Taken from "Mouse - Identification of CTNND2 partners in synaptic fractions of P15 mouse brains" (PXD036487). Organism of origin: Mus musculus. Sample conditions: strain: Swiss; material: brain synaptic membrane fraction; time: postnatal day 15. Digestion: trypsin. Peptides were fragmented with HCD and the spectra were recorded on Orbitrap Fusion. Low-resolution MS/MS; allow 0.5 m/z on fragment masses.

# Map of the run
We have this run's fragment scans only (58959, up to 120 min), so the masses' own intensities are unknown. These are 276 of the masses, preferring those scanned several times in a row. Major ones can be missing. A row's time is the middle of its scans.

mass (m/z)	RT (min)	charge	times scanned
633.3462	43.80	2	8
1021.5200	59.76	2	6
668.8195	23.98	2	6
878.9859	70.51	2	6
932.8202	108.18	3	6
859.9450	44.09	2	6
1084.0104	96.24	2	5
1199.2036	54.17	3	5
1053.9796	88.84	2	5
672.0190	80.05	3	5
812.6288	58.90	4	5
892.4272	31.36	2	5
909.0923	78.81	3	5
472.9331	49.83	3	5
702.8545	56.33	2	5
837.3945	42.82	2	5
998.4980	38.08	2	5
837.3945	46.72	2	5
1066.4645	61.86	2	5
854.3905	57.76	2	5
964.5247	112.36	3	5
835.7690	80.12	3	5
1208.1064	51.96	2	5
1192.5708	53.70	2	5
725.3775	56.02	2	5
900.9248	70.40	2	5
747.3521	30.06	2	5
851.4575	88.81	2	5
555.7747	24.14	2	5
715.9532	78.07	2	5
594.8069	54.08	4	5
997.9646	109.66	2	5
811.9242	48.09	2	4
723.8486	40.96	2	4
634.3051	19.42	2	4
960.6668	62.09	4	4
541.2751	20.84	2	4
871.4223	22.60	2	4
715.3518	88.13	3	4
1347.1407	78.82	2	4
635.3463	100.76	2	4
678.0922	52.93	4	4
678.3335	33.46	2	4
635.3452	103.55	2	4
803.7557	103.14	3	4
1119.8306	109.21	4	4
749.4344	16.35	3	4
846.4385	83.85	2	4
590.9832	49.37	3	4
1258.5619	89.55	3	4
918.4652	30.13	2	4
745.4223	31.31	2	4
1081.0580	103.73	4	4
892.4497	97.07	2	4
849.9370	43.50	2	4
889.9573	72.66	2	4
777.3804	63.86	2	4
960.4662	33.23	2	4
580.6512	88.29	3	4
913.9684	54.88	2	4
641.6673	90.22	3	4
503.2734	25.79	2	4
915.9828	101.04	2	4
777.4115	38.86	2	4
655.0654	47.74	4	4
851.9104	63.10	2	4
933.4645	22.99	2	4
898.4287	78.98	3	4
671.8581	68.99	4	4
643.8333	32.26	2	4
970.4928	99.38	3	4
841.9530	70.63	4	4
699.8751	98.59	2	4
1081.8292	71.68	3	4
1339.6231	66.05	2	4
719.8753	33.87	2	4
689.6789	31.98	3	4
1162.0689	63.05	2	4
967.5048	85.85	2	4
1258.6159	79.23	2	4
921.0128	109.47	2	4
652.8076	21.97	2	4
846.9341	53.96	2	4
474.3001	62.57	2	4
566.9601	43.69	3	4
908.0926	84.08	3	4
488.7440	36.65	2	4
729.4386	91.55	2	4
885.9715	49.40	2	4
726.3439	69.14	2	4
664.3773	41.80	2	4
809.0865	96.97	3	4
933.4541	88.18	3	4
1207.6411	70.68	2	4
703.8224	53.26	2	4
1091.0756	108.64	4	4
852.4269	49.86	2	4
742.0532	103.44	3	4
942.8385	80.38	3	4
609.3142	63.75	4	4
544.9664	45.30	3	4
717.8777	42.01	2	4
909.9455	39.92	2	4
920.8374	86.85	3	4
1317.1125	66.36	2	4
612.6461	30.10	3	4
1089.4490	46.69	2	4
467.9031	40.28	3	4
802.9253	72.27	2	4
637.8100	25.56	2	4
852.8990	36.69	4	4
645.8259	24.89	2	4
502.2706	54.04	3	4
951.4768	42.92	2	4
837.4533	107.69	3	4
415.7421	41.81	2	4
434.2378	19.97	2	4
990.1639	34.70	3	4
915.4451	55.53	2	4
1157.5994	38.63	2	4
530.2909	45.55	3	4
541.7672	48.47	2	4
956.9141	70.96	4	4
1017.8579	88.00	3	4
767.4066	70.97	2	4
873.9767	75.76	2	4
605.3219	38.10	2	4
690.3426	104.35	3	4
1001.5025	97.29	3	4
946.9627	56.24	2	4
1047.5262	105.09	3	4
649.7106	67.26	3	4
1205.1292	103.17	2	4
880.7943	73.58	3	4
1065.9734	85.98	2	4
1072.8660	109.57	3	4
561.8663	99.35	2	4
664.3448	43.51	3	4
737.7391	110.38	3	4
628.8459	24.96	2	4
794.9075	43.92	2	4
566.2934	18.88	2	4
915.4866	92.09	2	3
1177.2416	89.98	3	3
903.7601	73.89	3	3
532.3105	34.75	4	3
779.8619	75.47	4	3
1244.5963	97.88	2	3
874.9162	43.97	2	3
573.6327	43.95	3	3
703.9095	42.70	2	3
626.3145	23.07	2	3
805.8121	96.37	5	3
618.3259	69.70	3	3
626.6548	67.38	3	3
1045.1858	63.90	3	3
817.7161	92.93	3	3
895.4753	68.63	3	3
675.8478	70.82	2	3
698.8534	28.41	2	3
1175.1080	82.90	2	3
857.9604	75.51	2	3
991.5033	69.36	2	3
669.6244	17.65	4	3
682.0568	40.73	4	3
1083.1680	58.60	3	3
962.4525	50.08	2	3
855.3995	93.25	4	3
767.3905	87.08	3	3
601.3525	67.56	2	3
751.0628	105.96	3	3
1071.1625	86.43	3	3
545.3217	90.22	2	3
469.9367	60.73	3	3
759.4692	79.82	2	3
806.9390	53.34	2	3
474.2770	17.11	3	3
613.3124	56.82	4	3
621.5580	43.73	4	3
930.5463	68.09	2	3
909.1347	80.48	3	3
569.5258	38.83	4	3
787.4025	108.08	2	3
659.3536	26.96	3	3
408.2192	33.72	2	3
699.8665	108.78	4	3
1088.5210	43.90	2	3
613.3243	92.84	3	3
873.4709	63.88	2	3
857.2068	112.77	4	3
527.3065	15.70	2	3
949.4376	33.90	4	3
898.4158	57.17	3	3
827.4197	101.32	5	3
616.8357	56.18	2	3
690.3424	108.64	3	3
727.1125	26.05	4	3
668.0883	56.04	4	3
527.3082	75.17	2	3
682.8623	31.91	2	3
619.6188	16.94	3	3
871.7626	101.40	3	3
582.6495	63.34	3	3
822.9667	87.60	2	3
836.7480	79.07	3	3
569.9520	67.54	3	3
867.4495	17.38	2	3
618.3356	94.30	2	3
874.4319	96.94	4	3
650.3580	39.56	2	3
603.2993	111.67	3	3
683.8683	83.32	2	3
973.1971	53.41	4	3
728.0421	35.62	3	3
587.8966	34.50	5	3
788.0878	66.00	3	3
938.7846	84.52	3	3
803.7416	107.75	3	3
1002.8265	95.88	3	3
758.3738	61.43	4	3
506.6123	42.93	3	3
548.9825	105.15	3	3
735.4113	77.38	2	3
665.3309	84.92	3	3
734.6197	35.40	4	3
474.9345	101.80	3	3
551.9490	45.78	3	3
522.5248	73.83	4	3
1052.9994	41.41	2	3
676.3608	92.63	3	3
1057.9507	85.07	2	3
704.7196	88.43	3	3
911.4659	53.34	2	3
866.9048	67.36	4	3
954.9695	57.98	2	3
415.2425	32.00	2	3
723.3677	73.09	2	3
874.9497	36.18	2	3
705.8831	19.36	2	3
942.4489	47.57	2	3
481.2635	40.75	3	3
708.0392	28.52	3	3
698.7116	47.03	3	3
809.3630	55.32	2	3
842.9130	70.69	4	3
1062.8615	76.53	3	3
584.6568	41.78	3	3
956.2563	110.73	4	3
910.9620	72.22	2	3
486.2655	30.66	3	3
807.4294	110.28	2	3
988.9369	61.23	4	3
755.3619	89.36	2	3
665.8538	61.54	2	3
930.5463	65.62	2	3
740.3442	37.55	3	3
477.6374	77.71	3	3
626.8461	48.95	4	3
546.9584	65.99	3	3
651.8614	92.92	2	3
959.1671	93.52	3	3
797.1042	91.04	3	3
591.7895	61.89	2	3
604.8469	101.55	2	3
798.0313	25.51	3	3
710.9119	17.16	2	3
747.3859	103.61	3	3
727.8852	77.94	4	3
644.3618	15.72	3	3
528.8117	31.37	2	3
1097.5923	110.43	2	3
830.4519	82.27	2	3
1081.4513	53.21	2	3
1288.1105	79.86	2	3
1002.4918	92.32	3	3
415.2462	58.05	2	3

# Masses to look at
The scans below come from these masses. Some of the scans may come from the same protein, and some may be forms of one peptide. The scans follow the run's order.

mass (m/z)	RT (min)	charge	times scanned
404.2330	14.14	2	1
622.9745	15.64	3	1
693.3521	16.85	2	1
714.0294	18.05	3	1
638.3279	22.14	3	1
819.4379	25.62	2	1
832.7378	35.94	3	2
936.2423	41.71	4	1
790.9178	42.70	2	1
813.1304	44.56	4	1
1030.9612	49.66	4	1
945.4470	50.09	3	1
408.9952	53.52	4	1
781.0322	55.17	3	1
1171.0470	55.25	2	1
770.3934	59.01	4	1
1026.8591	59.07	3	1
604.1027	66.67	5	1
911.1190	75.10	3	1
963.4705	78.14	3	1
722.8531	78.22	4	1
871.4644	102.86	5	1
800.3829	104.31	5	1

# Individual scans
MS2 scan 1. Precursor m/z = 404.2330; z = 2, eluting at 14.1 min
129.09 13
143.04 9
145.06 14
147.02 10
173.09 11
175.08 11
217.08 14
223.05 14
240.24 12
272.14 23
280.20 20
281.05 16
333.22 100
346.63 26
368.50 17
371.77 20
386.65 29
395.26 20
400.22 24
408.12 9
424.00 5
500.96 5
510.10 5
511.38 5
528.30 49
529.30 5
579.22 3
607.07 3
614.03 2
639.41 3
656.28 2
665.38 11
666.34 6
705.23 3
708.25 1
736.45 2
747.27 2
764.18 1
Ion assignments:
143.04,b2
175.08,y1
272.14,y2
280.20,b3
333.22,y5++
395.26,prec-H2O++
400.22,y3
408.12,b4
511.38,y4-NH3
528.30,y4
529.30,y4 M+1
665.38,y5
666.34,y5 M+1
736.45,y6
Potential peptides: {"AAHQKPR": "firm"}
Protein: Protein bassoon (Bsn, O88737)

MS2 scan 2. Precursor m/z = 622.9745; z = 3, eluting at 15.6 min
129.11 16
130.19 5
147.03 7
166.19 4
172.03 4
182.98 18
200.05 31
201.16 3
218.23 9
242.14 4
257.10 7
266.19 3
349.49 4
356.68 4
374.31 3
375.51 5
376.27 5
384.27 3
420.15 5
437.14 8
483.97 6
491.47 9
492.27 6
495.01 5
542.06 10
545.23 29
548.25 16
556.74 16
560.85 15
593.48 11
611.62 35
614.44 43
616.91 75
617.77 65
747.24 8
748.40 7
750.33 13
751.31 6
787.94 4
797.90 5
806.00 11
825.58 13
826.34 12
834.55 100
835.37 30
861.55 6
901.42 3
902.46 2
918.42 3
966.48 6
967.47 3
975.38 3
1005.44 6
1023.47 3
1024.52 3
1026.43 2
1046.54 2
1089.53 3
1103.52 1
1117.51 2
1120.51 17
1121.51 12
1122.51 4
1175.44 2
Ion assignments:
129.11,y1-H2O or b3++
147.03,y1
172.03,a2
182.98,b2-NH3
200.05,b2
483.97,y9++
556.74,y16+++
560.85,y11++
593.48,y17-H2O+++
616.91,prec-H2O+++
747.24,b7
750.33,y7
751.31,y7 M+1
806.00,y15++
825.58,y16-H2O++
834.55,y16++
901.42,b9
966.48,y9
967.47,y9 M+1
1005.44,y10-H2O
1023.47,y10
1117.51,b11
1120.51,y11
1121.51,y11 M+1
Potential peptides: {"AQGPQHQPGSEGPSYAKK": "good"}
Protein: Mitochondrial import inner membrane translocase subunit TIM50 (Timm50, Q9D880)

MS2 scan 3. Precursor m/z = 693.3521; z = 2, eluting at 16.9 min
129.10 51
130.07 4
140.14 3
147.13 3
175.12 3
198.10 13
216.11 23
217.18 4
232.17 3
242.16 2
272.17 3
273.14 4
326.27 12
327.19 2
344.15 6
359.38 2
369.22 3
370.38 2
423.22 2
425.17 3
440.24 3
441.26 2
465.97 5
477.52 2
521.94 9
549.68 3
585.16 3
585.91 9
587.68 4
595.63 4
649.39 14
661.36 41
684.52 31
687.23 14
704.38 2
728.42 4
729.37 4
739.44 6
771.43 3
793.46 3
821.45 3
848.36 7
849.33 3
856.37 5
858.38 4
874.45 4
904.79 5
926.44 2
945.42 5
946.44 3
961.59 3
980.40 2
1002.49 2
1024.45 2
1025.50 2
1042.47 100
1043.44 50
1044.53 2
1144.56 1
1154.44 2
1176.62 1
Ion assignments:
129.10,b2
175.12,y1
198.10,b3-H2O
216.11,b3
232.17,y2
326.27,b4-H2O
344.15,b4
369.22,y3
440.24,y4
441.26,b5
521.94,y10++
585.91,y11++
684.52,prec-H2O++
728.42,b8
771.43,y7
858.38,y8
945.42,y9
946.44,b10
1024.45,y10-H2O
1025.50,y10-NH3
1042.47,y10
1043.44,y10 M+1
1154.44,b12
Potential peptides: {"AGSKPSSLSMAHGR": "firm"}
Protein: Protein bassoon (Bsn, O88737)

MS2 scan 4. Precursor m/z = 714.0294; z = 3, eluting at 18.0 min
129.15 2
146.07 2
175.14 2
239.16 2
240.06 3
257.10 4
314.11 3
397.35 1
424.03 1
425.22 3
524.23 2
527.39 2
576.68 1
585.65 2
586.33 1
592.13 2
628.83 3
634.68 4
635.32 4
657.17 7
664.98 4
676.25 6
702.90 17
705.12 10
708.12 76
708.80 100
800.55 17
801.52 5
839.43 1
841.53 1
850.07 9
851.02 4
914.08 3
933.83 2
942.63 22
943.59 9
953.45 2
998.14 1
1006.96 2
Ion assignments:
239.16,b2-H2O
240.06,b2-NH3
257.10,b2
314.11,b3
425.22,b4-NH3
524.23,b5-NH3
628.83,y20+++
708.12,prec-H2O+++
708.80,prec-NH3+++
800.55,y17++
850.07,y18++
914.08,y19++
942.63,y20++
Potential peptides: {"QQGQVAGARGPHGGPSQPTGPR": "good"}
Protein: Protein bassoon (Bsn, O88737)

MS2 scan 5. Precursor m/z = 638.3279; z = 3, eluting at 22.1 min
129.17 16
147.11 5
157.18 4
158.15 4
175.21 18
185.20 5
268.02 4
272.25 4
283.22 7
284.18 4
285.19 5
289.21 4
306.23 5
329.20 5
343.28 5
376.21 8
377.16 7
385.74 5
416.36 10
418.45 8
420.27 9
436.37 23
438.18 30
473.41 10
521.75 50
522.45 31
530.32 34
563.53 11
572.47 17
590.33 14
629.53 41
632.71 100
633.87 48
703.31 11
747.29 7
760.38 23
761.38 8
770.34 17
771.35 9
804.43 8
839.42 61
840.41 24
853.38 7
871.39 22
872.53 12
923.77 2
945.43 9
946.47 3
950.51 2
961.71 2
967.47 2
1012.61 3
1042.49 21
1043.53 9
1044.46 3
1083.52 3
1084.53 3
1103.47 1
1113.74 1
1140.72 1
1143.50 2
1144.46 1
Ion assignments:
158.15,y1-NH3
175.21,y1
329.20,y3
343.28,b3
385.74,b7++
416.36,y4
436.37,b8++ or y9-NH3++
473.41,y10++
521.75,y11++
572.47,y12++
703.31,y7
760.38,y8
761.38,y8 M+1
770.34,b7
771.35,b7 M+1
853.38,b8-H2O
871.39,b8
872.53,b8 M+1
945.43,y10
946.47,y10 M+1
950.51,b9-H2O
1042.49,y11
1043.53,y11 M+1
1143.50,y12
1144.46,y12 M+1
Potential peptides: {"GERAPMKTPGQGSISSPGR": "firm"}
Protein: Proline rich 36 (Prr36, E9PV26)

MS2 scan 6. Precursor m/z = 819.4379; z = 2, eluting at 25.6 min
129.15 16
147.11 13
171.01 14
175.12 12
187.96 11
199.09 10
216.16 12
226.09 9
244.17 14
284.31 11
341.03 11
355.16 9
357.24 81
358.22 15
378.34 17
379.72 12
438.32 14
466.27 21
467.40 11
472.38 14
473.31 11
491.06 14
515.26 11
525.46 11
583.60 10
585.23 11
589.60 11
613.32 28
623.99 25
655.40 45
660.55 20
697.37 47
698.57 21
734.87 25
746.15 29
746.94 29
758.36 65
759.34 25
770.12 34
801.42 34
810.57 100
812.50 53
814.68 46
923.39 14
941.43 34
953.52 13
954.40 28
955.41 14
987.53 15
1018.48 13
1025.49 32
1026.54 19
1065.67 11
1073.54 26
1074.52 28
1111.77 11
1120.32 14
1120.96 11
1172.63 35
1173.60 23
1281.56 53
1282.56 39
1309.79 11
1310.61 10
Ion assignments:
129.15,y1-H2O
147.11,y1
357.24,y3
358.22,y3 M+1
438.32,a4
466.27,b4
472.38,y4
585.23,a5
613.32,b5
655.40,y11++
697.37,y6
698.57,y6 M+1
770.12,y13++
810.57,prec-H2O++
812.50,b7
923.39,b8-H2O
941.43,b8
954.40,y8
955.41,y8 M+1
1025.49,y9
1026.54,y9 M+1
1172.63,y10
1173.60,y10 M+1
1281.56,b11
1282.56,b11 M+1
1309.79,y11
1310.61,y11 M+1
Potential peptides: {"VTQHFAKEPQDPLK": "firm"}
Protein: Protein bassoon (Bsn, O88737)

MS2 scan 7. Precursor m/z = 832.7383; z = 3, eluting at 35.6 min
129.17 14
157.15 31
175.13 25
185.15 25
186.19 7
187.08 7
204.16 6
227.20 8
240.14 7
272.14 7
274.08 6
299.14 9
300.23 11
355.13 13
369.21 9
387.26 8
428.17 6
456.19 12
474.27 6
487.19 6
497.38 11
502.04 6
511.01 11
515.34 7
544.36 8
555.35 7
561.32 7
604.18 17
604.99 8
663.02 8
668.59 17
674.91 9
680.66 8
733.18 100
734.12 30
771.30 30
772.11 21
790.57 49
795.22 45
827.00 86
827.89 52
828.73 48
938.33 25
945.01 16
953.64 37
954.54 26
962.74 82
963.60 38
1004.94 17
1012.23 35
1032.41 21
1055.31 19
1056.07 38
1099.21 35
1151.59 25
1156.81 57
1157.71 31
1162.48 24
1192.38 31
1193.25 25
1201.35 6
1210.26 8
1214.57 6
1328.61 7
Ion assignments:
157.15,a2 or y1-H2O
175.13,y1
185.15,b2
272.14,a3
300.23,b3
369.21,b4-H2O
387.26,b4
456.19,b5-H2O
474.27,b5
511.01,y8++
555.35,b6-H2O
604.18,y10++
668.59,y11++
733.18,y12++ or y19+++
790.57,y13++
795.22,y21+++
827.00,prec-H2O+++
962.74,y16++
1012.23,y17++
1032.41,b10
1055.31,y18++
1099.21,y19++
1156.81,y20++
1192.38,y21++
Potential peptides: {"IADSSVQTDDEEGEGRYLVTRR": "firm"}
Protein: Protein bassoon (Bsn, O88737)

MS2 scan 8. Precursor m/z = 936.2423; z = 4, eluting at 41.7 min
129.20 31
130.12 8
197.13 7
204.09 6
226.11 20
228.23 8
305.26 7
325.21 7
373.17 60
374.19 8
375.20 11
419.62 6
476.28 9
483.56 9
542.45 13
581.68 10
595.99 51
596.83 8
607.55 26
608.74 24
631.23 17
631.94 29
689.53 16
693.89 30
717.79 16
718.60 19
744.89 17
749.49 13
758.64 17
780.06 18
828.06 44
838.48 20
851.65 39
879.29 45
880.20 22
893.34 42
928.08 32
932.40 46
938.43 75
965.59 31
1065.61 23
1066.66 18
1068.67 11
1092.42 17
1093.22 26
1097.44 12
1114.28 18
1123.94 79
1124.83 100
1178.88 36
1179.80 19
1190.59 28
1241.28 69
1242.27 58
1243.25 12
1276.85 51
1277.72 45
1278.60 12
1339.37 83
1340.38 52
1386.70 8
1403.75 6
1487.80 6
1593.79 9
Ion assignments:
129.20,a1
373.17,b3
374.19,b3 M+1
375.20,y3
419.62,b8++
483.56,y8++
581.68,b11++
595.99,y10++
631.23,b12++
693.89,y12++
744.89,b14++
758.64,y13++
780.06,b15++
828.06,y23+++
838.48,b8
851.65,b25+++
893.34,y25+++
965.59,y8
1065.61,b10
1066.66,b10 M+1
1092.42,y20++
1114.28,b22++
1123.94,y32+++
1178.88,b23++
1190.59,y10
1241.28,y23++
1276.85,b25++
1339.37,y25++
1386.70,y12
1487.80,b14
Potential peptides: {"RTDPATPVVKPVPEAPKGGEAEEPVPKPYSQDLSR": "good"}
Protein: Protein bassoon (Bsn, O88737)

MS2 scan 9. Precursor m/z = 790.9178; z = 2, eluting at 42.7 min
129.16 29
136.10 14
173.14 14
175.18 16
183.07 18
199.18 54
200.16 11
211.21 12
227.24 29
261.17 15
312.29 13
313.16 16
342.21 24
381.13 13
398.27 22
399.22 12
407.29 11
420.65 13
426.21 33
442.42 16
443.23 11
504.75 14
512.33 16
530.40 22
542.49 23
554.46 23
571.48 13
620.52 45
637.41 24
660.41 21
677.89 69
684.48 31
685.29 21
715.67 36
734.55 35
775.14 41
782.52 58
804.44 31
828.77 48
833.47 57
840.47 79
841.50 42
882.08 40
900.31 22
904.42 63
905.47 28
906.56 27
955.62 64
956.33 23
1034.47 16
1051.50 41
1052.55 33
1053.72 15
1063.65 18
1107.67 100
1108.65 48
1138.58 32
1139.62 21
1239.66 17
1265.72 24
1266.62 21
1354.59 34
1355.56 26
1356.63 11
Ion assignments:
129.16,y1-H2O
199.18,a2
227.24,b2
261.17,y2
342.21,b3
443.23,b4
512.33,y4-H2O or b5-H2O
530.40,y4 or b5
620.52,y11++
677.89,y12++
734.55,y13++
833.47,y7
904.42,y8
905.47,y8 M+1
1034.47,y9-NH3 or b10-NH3
1051.50,y9
1052.55,y9 M+1
1138.58,y10
1139.62,y10 M+1
1239.66,y11
1354.59,y12
1355.56,y12 M+1
Potential peptides: {"LLDTSFASSERLNK": "firm"}
Protein: Protein bassoon (Bsn, O88737)

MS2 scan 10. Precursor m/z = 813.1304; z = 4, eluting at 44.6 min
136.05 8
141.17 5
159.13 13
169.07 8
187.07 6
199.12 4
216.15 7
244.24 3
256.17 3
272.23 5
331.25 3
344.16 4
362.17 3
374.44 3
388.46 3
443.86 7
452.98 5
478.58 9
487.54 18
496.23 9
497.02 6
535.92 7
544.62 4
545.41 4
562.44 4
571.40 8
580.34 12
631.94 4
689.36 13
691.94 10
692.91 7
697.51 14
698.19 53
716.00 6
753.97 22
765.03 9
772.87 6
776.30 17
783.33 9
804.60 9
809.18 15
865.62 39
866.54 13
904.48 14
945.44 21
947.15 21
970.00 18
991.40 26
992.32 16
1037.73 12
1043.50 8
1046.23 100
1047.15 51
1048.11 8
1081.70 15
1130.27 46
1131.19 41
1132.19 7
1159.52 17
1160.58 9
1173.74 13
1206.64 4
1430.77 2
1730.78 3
Ion assignments:
136.05,imm. Y
272.23,y2
452.98,b9++
496.23,b10++
571.40,b12-H2O++ or y15-H2O+++
580.34,b12++
631.94,y16+++
689.36,b7
691.94,y18-H2O+++ or y18-NH3+++
753.97,y20+++
776.30,b8
865.62,y15++
904.48,b9
947.15,y16++
991.40,b10
992.32,b10 M+1
1043.50,y9
1046.23,y18++
1081.70,y19++
1130.27,y20++
1159.52,b12
1160.58,b12 M+1
1173.74,y21++
1206.64,y10
1430.77,y12
Potential peptides: {"GSDRSSVSQSPAPTYPSDSHYTSLEQNVPR": "good"}
Protein: Protein bassoon (Bsn, O88737)

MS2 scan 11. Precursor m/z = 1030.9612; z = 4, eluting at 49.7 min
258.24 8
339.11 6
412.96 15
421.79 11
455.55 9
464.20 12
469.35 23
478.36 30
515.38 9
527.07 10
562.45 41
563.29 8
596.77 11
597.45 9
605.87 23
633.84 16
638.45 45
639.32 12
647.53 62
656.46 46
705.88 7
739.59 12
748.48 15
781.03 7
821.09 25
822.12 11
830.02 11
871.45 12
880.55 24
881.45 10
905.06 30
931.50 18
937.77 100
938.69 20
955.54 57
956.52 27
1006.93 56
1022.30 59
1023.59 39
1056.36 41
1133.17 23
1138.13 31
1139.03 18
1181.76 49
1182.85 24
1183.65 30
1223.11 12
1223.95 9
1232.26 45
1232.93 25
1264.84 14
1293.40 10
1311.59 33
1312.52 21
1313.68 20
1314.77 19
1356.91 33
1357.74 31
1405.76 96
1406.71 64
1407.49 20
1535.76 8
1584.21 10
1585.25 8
Ion assignments:
258.24,y4++
421.79,b8++
478.36,b9++
515.38,y4
527.07,b10++
562.45,b11++
605.87,b12++
656.46,b13++
748.48,b15++
830.02,b16++
880.55,b17++
937.77,y26+++
955.54,b9
956.52,b9 M+1
1006.93,prec-H3PO4++++
1056.36,y30+++
1138.13,y21++
1181.76,y22++
1223.11,y23-H2O++
1232.26,y23++
1264.84,y24-H3PO4++ or y11
1293.40,y37+++
1311.59,b13
1312.52,b13 M+1
1356.91,y26-H3PO4++ or y25++
1405.76,y26++
Potential peptides: {"SRGEHSSTLPASTPSYTSGTS(+79.97)PTSLSSLEEDSDSSPSRR": "speculative", "SRGEHSSTLPASTPSYTSGTSPTSLSSLEEDSDSS(+79.97)PSRR": "speculative", "SRGEHSSTLPASTPSYTSGTSPTSLS(+79.97)SLEEDSDSSPSRR": "speculative", "SRGEHSSTLPASTPSYTSGTSPTSLSS(+79.97)LEEDSDSSPSRR": "speculative"}
Protein: Protein bassoon (Bsn, O88737), if the peptide is right

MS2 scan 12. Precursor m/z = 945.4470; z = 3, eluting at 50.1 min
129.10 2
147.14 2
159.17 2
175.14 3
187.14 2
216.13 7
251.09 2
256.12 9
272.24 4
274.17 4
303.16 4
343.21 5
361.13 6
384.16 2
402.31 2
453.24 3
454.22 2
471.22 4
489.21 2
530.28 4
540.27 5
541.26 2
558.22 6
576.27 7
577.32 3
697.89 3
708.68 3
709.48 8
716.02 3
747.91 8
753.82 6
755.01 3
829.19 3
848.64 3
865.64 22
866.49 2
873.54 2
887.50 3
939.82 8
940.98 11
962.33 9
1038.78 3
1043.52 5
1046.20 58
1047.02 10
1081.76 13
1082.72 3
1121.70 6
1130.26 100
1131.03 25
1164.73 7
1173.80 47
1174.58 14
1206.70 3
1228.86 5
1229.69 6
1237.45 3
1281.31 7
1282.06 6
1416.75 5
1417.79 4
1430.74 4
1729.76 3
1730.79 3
Against scan 10, this peptide measures about 415.17 Da lighter. The peaks in common include scan 10's y10, y12, y15++, y18++, y19++, y20++, y20+++ and y21++. Moved by the same mass: that scan's b7 to 274.17 (b3 here), b8 to 361.13 (b4 here), b9 to 489.21 (b5 here), b10 to 576.27 (b6 here).
Ion assignments:
147.14,a2
256.12,b3-H2O
272.24,y2
274.17,b3
343.21,b4-H2O
361.13,b4
471.22,b5-H2O
489.21,b5
558.22,b6-H2O
576.27,b6
577.32,b6 M+1
697.89,y18+++
747.91,y20-H2O+++
753.82,y20+++
865.64,y15++
939.82,prec-H2O+++
1043.52,y9
1046.20,y18++
1081.76,y19++
1130.26,y20++
1164.73,y21-H2O++
1173.80,y21++
1206.70,y10
1237.45,y22++
1281.31,y23++
1430.74,y12
1729.76,y15
1730.79,y15 M+1
Potential peptides: {"SSVSQSPAPTYPSDSHYTSLEQNVPR": "firm"}
Protein: Protein bassoon (Bsn, O88737)

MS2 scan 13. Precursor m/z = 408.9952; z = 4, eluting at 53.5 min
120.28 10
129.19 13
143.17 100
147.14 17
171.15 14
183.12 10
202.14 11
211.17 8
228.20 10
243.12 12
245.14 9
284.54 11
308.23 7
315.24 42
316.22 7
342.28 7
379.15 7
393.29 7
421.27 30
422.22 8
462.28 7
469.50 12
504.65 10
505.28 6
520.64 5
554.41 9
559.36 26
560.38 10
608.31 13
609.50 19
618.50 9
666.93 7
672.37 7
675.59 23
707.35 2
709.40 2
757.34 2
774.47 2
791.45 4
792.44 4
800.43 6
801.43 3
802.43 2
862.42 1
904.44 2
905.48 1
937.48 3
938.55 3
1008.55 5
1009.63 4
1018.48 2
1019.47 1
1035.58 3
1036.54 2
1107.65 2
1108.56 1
Ion assignments:
120.28,imm. F
129.19,y1-H2O
143.17,a2
147.14,y1
171.15,b2
315.24,y3
462.28,y4
469.50,y8++
504.65,y9++
554.41,y10++
559.36,y5
560.38,y5 M+1
608.31,b6-NH3
618.50,y11++
672.37,y6
675.59,y12++
800.43,y7
801.43,y7 M+1
937.48,y8
1008.55,y9
1107.65,y10
1108.56,y10 M+1
Potential peptides: {"GILNQVAHKLPFPAK": "firm"}
Protein: Large ribosomal subunit protein uL16m (Mrpl16, Q99N93)

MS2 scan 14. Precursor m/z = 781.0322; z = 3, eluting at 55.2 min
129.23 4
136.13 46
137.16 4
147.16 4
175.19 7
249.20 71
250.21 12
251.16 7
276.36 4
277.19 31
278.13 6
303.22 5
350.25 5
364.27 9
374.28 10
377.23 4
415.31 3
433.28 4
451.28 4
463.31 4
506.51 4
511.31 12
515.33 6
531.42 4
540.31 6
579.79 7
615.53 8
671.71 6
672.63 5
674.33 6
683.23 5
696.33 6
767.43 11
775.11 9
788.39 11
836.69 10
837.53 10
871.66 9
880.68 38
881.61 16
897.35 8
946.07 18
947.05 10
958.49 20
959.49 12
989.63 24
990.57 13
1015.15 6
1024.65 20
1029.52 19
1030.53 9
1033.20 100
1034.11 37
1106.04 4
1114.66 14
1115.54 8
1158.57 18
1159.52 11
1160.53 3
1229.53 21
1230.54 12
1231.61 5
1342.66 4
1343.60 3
Ion assignments:
136.13,imm. Y
175.19,y1
249.20,a2
277.19,b2
303.22,y2
364.27,b3
374.28,y3
433.28,b4-H2O
451.28,b4
511.31,y4
515.33,y9++
579.79,y10++
615.53,y11++
671.71,y12++
674.33,y5
775.11,prec-H2O+++
788.39,y6
836.69,y15++
871.66,y16-H2O++
880.68,y16++
946.07,y17++
958.49,y8
959.49,y8 M+1
989.63,y18++
1029.52,y9
1030.53,y9 M+1
1033.20,y19++
1114.66,y20++
1158.57,y10
1159.52,y10 M+1
1229.53,y11
1230.54,y11 M+1
1342.66,y12
1343.60,y12 M+1
Potential peptides: {"LYSSMSDTNLAEAGLNYHAQR": "firm"}
Protein: Protein bassoon (Bsn, O88737)

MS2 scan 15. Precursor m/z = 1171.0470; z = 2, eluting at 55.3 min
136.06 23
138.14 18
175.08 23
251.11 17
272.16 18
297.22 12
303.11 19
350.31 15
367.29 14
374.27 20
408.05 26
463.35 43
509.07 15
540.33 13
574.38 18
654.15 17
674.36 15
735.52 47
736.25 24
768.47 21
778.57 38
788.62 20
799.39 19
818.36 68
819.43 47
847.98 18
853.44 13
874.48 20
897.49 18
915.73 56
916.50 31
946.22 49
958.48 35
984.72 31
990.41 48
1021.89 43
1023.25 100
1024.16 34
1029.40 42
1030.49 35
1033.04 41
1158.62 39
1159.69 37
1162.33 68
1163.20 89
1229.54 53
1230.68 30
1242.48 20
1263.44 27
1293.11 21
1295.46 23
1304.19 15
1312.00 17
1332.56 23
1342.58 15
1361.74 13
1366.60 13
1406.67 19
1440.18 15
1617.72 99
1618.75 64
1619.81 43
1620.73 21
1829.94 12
Same neutral mass as scan 14, at another charge and at about the same time. The peaks in common include that scan's y6, y8, y9, y10, y11, y12, y17++ and y19++.
Ion assignments:
136.06,imm. Y
175.08,y1
303.11,y2
374.27,y3
674.36,y5
788.62,y6
946.22,y17++
958.48,y8
984.72,b18++
1029.40,y9
1030.49,y9 M+1
1033.04,y19++
1158.62,y10
1162.33,prec-H2O++
1229.54,y11
1230.68,y11 M+1
1295.46,b12-NH3
1342.58,y12
1366.60,b13-NH3
Potential peptides: {"LYSSMSDTNLAEAGLNYHAQR": "firm"}
Protein: Protein bassoon (Bsn, O88737)

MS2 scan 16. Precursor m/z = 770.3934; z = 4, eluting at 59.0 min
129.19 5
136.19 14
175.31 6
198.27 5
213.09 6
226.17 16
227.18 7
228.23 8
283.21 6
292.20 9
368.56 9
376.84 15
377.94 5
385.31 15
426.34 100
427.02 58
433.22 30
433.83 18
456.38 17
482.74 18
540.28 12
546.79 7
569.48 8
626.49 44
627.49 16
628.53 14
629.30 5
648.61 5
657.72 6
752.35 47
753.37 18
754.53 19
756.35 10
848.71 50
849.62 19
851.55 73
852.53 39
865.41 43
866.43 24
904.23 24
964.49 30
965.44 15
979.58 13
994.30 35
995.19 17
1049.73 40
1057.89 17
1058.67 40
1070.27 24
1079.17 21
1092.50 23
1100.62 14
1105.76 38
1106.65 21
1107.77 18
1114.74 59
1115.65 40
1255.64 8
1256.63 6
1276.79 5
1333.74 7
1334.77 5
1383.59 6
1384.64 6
Ion assignments:
136.19,imm. Y
175.31,y1
376.84,b9++
385.31,y3
426.34,b5 or y8++
433.22,b10++
456.38,y4
482.74,b11++
540.28,b7
546.79,b12++
569.48,y5
626.49,y6
627.49,y6 M+1
752.35,b9
753.37,b9 M+1
754.53,y7
848.71,y17++
851.55,y8
852.53,y8 M+1
865.41,b10
866.43,b10 M+1
964.49,b11
965.44,b11 M+1
994.30,y19++
1057.89,y20++
1070.27,b22-H2O++
1079.17,b22++
1092.50,b12
1105.76,b23-H2O++ or y11-NH3
1114.74,b23++
1255.64,b13
1256.63,b13 M+1
1276.79,y13
1333.74,y14
1334.77,y14 M+1
1383.59,b14
1384.64,b14 M+1
Potential peptides: {"HGSGSGGPDLVQYQPQHGPGLSAPQGLAPLR": "firm"}
Protein: Protein bassoon (Bsn, O88737)

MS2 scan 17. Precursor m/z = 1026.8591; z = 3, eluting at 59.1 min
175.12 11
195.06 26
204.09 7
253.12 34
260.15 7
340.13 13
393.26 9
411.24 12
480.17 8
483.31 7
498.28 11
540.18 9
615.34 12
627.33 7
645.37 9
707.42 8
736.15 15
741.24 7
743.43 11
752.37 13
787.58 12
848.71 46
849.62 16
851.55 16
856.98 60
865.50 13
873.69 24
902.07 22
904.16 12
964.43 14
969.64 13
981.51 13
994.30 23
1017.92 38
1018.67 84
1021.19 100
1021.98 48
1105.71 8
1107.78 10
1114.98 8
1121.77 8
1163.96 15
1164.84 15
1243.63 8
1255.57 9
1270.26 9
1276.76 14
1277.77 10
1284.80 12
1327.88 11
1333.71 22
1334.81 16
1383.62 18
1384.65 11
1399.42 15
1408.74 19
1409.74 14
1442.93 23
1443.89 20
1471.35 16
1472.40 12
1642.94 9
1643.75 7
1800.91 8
Same neutral mass as scan 16, in a different charge state and at about the same time. Shared peaks include scan 16's b14, b23++, y1, y8, y13, y14, y17++ and y19++.
Ion assignments:
175.12,y1
195.06,b2
483.31,b6
540.18,b7
736.15,y15++
741.24,b15++
743.43,b23+++
752.37,b9
848.71,y17++
851.55,y8
865.50,b10
873.69,b17++
902.07,b18++
964.43,b11
981.51,y30+++
994.30,y19++
1021.19,prec-H2O+++
1105.71,b23-H2O++ or y11-NH3
1107.78,y21++
1114.98,b23++
1163.96,y22++
1255.57,b13 or b26++
1270.26,y24++
1276.76,y13
1277.77,y13 M+1
1333.71,y14
1334.81,y14 M+1
1383.62,b14
1384.65,b14 M+1
1399.42,y28++
1442.93,y29++
1471.35,y30++
Potential peptides: {"HGSGSGGPDLVQYQPQHGPGLSAPQGLAPLR": "firm"}
Protein: Protein bassoon (Bsn, O88737)

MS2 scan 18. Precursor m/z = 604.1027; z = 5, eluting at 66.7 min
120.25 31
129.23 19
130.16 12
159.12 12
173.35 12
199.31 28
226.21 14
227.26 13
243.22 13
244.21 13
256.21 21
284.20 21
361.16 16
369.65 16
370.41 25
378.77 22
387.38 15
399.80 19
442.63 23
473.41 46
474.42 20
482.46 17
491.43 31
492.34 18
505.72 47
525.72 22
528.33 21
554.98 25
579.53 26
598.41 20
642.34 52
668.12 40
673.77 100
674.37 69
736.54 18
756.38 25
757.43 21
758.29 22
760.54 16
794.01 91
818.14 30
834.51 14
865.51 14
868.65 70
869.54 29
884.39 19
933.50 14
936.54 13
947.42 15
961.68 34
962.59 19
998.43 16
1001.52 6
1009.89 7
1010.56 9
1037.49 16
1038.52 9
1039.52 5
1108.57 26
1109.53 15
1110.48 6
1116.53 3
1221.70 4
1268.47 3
Ion assignments:
120.25,imm. F
159.12,imm. W
378.77,b6++
473.41,y4
474.42,y4 M+1
528.33,b4
554.98,y10++
579.53,y15+++
642.34,b5
673.77,y17+++
756.38,b6
818.14,y14++
865.51,y7
868.65,y15++
884.39,b7
936.54,y8
961.68,y16++
998.43,b8
1009.89,y17++
1037.49,y9
1038.52,y9 M+1
1108.57,y10
1109.53,y10 M+1
1221.70,y11
Potential peptides: {"ERELNNQNPWTFEHIATANMFGIRK": "firm"}
Protein: Large ribosomal subunit protein uL16m (Mrpl16, Q99N93)

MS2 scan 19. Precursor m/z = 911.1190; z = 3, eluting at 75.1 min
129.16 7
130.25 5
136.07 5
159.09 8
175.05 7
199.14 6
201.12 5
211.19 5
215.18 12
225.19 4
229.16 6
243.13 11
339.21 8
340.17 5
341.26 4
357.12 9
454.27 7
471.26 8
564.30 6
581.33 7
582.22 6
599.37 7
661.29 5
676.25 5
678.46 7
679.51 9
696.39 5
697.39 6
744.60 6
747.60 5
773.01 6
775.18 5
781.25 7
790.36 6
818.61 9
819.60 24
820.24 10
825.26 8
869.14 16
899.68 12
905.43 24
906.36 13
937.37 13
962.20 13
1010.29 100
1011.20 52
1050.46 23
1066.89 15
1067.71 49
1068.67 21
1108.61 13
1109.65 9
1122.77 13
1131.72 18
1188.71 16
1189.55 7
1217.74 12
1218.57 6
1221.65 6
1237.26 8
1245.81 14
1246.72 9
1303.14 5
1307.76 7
Relative to scan 18, this peptide measures about 285.14 Da lighter. Shared peaks include that scan's y10, y11 and y17++. Shifted by that mass: that scan's b4 to 243.13 (b2 here), b5 to 357.12 (b3 here), b6 to 471.26 (b4 here), b7 to 599.37 (b5 here).
Ion assignments:
129.16,y1-H2O
159.09,imm. W
215.18,a2
225.19,b2-H2O
243.13,b2
339.21,b3-H2O
357.12,b3
454.27,b4-NH3
471.26,b4
581.33,b5-H2O
599.37,b5
678.46,b11-H2O++
696.39,b6-NH3
744.60,y13++
905.43,prec-H2O+++
1010.29,y17++
1066.89,y18++
1108.61,y10
1109.65,y10 M+1
1221.65,y11
Potential peptides: {"ELNNQNPWTFEHIATANMFGIRK": "good"}
Protein: Large ribosomal subunit protein uL16m (Mrpl16, Q99N93)

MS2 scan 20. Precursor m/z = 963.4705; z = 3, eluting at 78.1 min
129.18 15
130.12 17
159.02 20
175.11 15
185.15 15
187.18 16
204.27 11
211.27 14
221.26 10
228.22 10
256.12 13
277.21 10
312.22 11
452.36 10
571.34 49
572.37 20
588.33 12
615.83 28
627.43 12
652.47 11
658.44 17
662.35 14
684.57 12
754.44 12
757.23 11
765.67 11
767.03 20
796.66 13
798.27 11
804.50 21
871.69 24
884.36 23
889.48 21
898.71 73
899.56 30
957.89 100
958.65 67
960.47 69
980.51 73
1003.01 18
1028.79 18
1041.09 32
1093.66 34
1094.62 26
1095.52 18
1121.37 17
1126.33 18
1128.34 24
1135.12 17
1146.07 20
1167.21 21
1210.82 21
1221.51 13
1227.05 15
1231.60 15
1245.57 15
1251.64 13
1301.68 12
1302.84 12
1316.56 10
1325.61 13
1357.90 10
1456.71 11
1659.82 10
Compared with scan 18, this peptide measures about 128.09 Da lighter. The peaks in common include that scan's b7. Moved by the same mass, divided by the ion's charge: scan 18's y10 to 980.51 (y9 here), y11 to 1093.66 (y10 here), y15++ to 804.50 (y14++ here).
Ion assignments:
159.02,imm. W
175.11,y1
312.22,y5++
615.83,y11++
765.67,b12++
804.50,y14++
884.36,b7
898.71,b14++
957.89,prec-H2O+++
980.51,y9
1003.01,y17++
1041.09,b17++
1093.66,y10
1094.62,y10 M+1
1357.90,b23++
Potential peptides: {"ERELNNQNPWTFEHIATANMFGIR": "good"}
Protein: Large ribosomal subunit protein uL16m (Mrpl16, Q99N93)

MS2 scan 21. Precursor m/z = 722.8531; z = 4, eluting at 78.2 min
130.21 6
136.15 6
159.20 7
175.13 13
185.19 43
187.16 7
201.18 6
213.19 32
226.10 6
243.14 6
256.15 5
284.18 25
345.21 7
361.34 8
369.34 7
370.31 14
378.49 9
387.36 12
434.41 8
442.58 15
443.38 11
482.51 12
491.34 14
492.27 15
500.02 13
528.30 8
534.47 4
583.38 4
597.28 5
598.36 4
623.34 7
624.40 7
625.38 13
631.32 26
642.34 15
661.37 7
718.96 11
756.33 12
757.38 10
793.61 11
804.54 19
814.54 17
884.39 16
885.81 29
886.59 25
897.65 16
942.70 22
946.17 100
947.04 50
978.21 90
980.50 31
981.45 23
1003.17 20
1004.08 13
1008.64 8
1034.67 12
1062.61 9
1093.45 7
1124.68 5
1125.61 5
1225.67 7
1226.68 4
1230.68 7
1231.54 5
The same neutral mass as scan 20, in a different charge state and at about the same time. Shared peaks include that scan's b7, y1, y9, y10, y14++ and y17++.
Ion assignments:
159.20,imm. W
175.13,y1
345.21,y3
369.34,y6++
442.58,b7++
492.27,y4
500.02,b8++
528.30,b4
623.34,y5
624.40,b5-H2O
642.34,b5
804.54,y14++
884.39,b7
897.65,y15++
946.17,y16++
980.50,y9
981.45,y9 M+1
1003.17,y17++
1093.45,y10
1230.68,y11
1231.54,y11 M+1
Potential peptides: {"ERELNNQNPWTFEHIATANMFGIR": "firm"}
Protein: Large ribosomal subunit protein uL16m (Mrpl16, Q99N93)

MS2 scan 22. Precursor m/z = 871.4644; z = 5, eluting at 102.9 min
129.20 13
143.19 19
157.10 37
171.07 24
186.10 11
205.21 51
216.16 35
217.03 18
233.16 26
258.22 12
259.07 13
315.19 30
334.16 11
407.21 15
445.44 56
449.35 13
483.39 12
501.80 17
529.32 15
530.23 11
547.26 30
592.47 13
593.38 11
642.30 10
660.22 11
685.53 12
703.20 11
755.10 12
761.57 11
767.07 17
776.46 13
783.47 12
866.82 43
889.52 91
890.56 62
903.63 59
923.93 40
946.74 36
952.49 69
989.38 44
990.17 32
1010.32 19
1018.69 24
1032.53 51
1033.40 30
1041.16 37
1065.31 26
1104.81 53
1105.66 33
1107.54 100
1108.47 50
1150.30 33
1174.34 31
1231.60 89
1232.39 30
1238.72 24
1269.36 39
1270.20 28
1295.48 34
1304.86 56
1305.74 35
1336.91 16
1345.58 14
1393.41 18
Ion assignments:
129.20,y1-H2O
205.21,a2
233.16,b2
334.16,b3
407.21,y3
445.44,y8++
501.80,y9++
529.32,b5-H2O
547.26,b5
592.47,y5
642.30,b6-H2O
660.22,b6
889.52,y8
890.56,y8 M+1
1032.53,b10
1033.40,b10 M+1
1041.16,y27+++
1107.54,y30+++
1174.34,y32+++
1231.60,b13
1269.36,y35+++
1345.58,y12
Potential peptides: {"TMTNVLGDSIGAAVIEHLSQRELELQEAELTLPSLGKPYK at M+2": "good"}
Protein: Excitatory amino acid transporter 4 (Slc1a6, O35544)

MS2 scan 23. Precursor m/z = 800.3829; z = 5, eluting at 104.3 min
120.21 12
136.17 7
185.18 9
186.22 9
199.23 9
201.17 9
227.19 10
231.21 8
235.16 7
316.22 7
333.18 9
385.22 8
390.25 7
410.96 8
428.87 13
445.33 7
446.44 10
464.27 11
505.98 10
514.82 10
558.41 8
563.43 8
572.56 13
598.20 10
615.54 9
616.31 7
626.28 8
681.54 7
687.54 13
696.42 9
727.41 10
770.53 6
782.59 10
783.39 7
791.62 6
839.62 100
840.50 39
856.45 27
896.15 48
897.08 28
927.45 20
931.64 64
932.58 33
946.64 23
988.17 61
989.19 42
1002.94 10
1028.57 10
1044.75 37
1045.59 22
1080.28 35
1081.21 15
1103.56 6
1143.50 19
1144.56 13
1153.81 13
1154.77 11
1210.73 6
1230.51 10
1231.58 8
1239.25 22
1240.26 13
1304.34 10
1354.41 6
Ion assignments:
120.21,imm. F
136.17,imm. Y
201.17,a2
385.22,b3
428.87,b8++
464.27,b9++
514.82,b10++
572.56,b11++
626.28,b6
696.42,b13++ or y5-NH3
727.41,b7
782.59,y12++
839.62,y14++
856.45,b8
896.15,y15++
927.45,b9
931.64,y16++
988.17,y17++
1002.94,b19-H2O++
1028.57,b10
1044.75,y18++
1080.28,y19++
1143.50,b11
1144.56,b11 M+1
1153.81,y20++ or y31+++
1210.73,y21++
1230.51,y9
1231.58,y9 M+1
1239.25,y22++
1354.41,y24++
Potential peptides: {"DIRGPSTEATDFTEGNFAILALGGGYLHWGHFEMMR at M+1": "firm"}
Protein: Large ribosomal subunit protein uL16m (Mrpl16, Q99N93)

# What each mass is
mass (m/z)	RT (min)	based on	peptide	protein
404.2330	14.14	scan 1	AAHQKPR	Bsn
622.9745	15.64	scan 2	AQGPQHQPGSEGPSYAKK	Timm50
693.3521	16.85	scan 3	AGSKPSSLSMAHGR	Bsn
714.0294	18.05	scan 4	QQGQVAGARGPHGGPSQPTGPR	Bsn
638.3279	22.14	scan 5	GERAPMKTPGQGSISSPGR	Prr36
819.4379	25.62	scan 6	VTQHFAKEPQDPLK	Bsn
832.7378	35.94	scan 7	IADSSVQTDDEEGEGRYLVTRR	Bsn
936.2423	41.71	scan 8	RTDPATPVVKPVPEAPKGGEAEEPVPKPYSQDLSR	Bsn
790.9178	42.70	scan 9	LLDTSFASSERLNK	Bsn
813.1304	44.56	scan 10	GSDRSSVSQSPAPTYPSDSHYTSLEQNVPR	Bsn
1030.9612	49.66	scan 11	SRGEHSSTLPASTPSYTSGTS(+79.97)PTSLSSLEEDSDSSPSRR (only a guess)	Bsn, if the peptide is right
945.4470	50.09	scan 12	SSVSQSPAPTYPSDSHYTSLEQNVPR	Bsn
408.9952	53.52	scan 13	GILNQVAHKLPFPAK	Mrpl16
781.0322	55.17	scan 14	LYSSMSDTNLAEAGLNYHAQR	Bsn
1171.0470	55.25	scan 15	LYSSMSDTNLAEAGLNYHAQR	Bsn
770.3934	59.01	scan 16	HGSGSGGPDLVQYQPQHGPGLSAPQGLAPLR	Bsn
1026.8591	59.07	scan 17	HGSGSGGPDLVQYQPQHGPGLSAPQGLAPLR	Bsn
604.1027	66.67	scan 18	ERELNNQNPWTFEHIATANMFGIRK	Mrpl16
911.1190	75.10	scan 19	ELNNQNPWTFEHIATANMFGIRK	Mrpl16
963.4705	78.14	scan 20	ERELNNQNPWTFEHIATANMFGIR	Mrpl16
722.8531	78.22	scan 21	ERELNNQNPWTFEHIATANMFGIR	Mrpl16
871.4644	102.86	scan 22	TMTNVLGDSIGAAVIEHLSQRELELQEAELTLPSLGKPYK at M+2	Slc1a6
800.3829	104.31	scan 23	DIRGPSTEATDFTEGNFAILALGGGYLHWGHFEMMR at M+1	Mrpl16

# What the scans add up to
- Scans 1, 3, 4, 6, 7, 8, 9, 10, 12, 14, 15, 16 and 17: 11 peptides of Protein bassoon (Bsn, O88737). These scans cover residues 654-688, 1211-1232, 1353-1366, 1985-2005, 2120-2150, 2588-2609, 2815-2828, 3149-3155, 3209-3238 and 3489-3502 of its 3942 residues. Scan 11 may belong here too.
- Scans 13, 18, 19, 20, 21 and 23: 5 peptides of Large ribosomal subunit protein uL16m (Mrpl16, Q99N93). These scans cover residues 71-106, 174-188 and 204-228 of its 251 residues.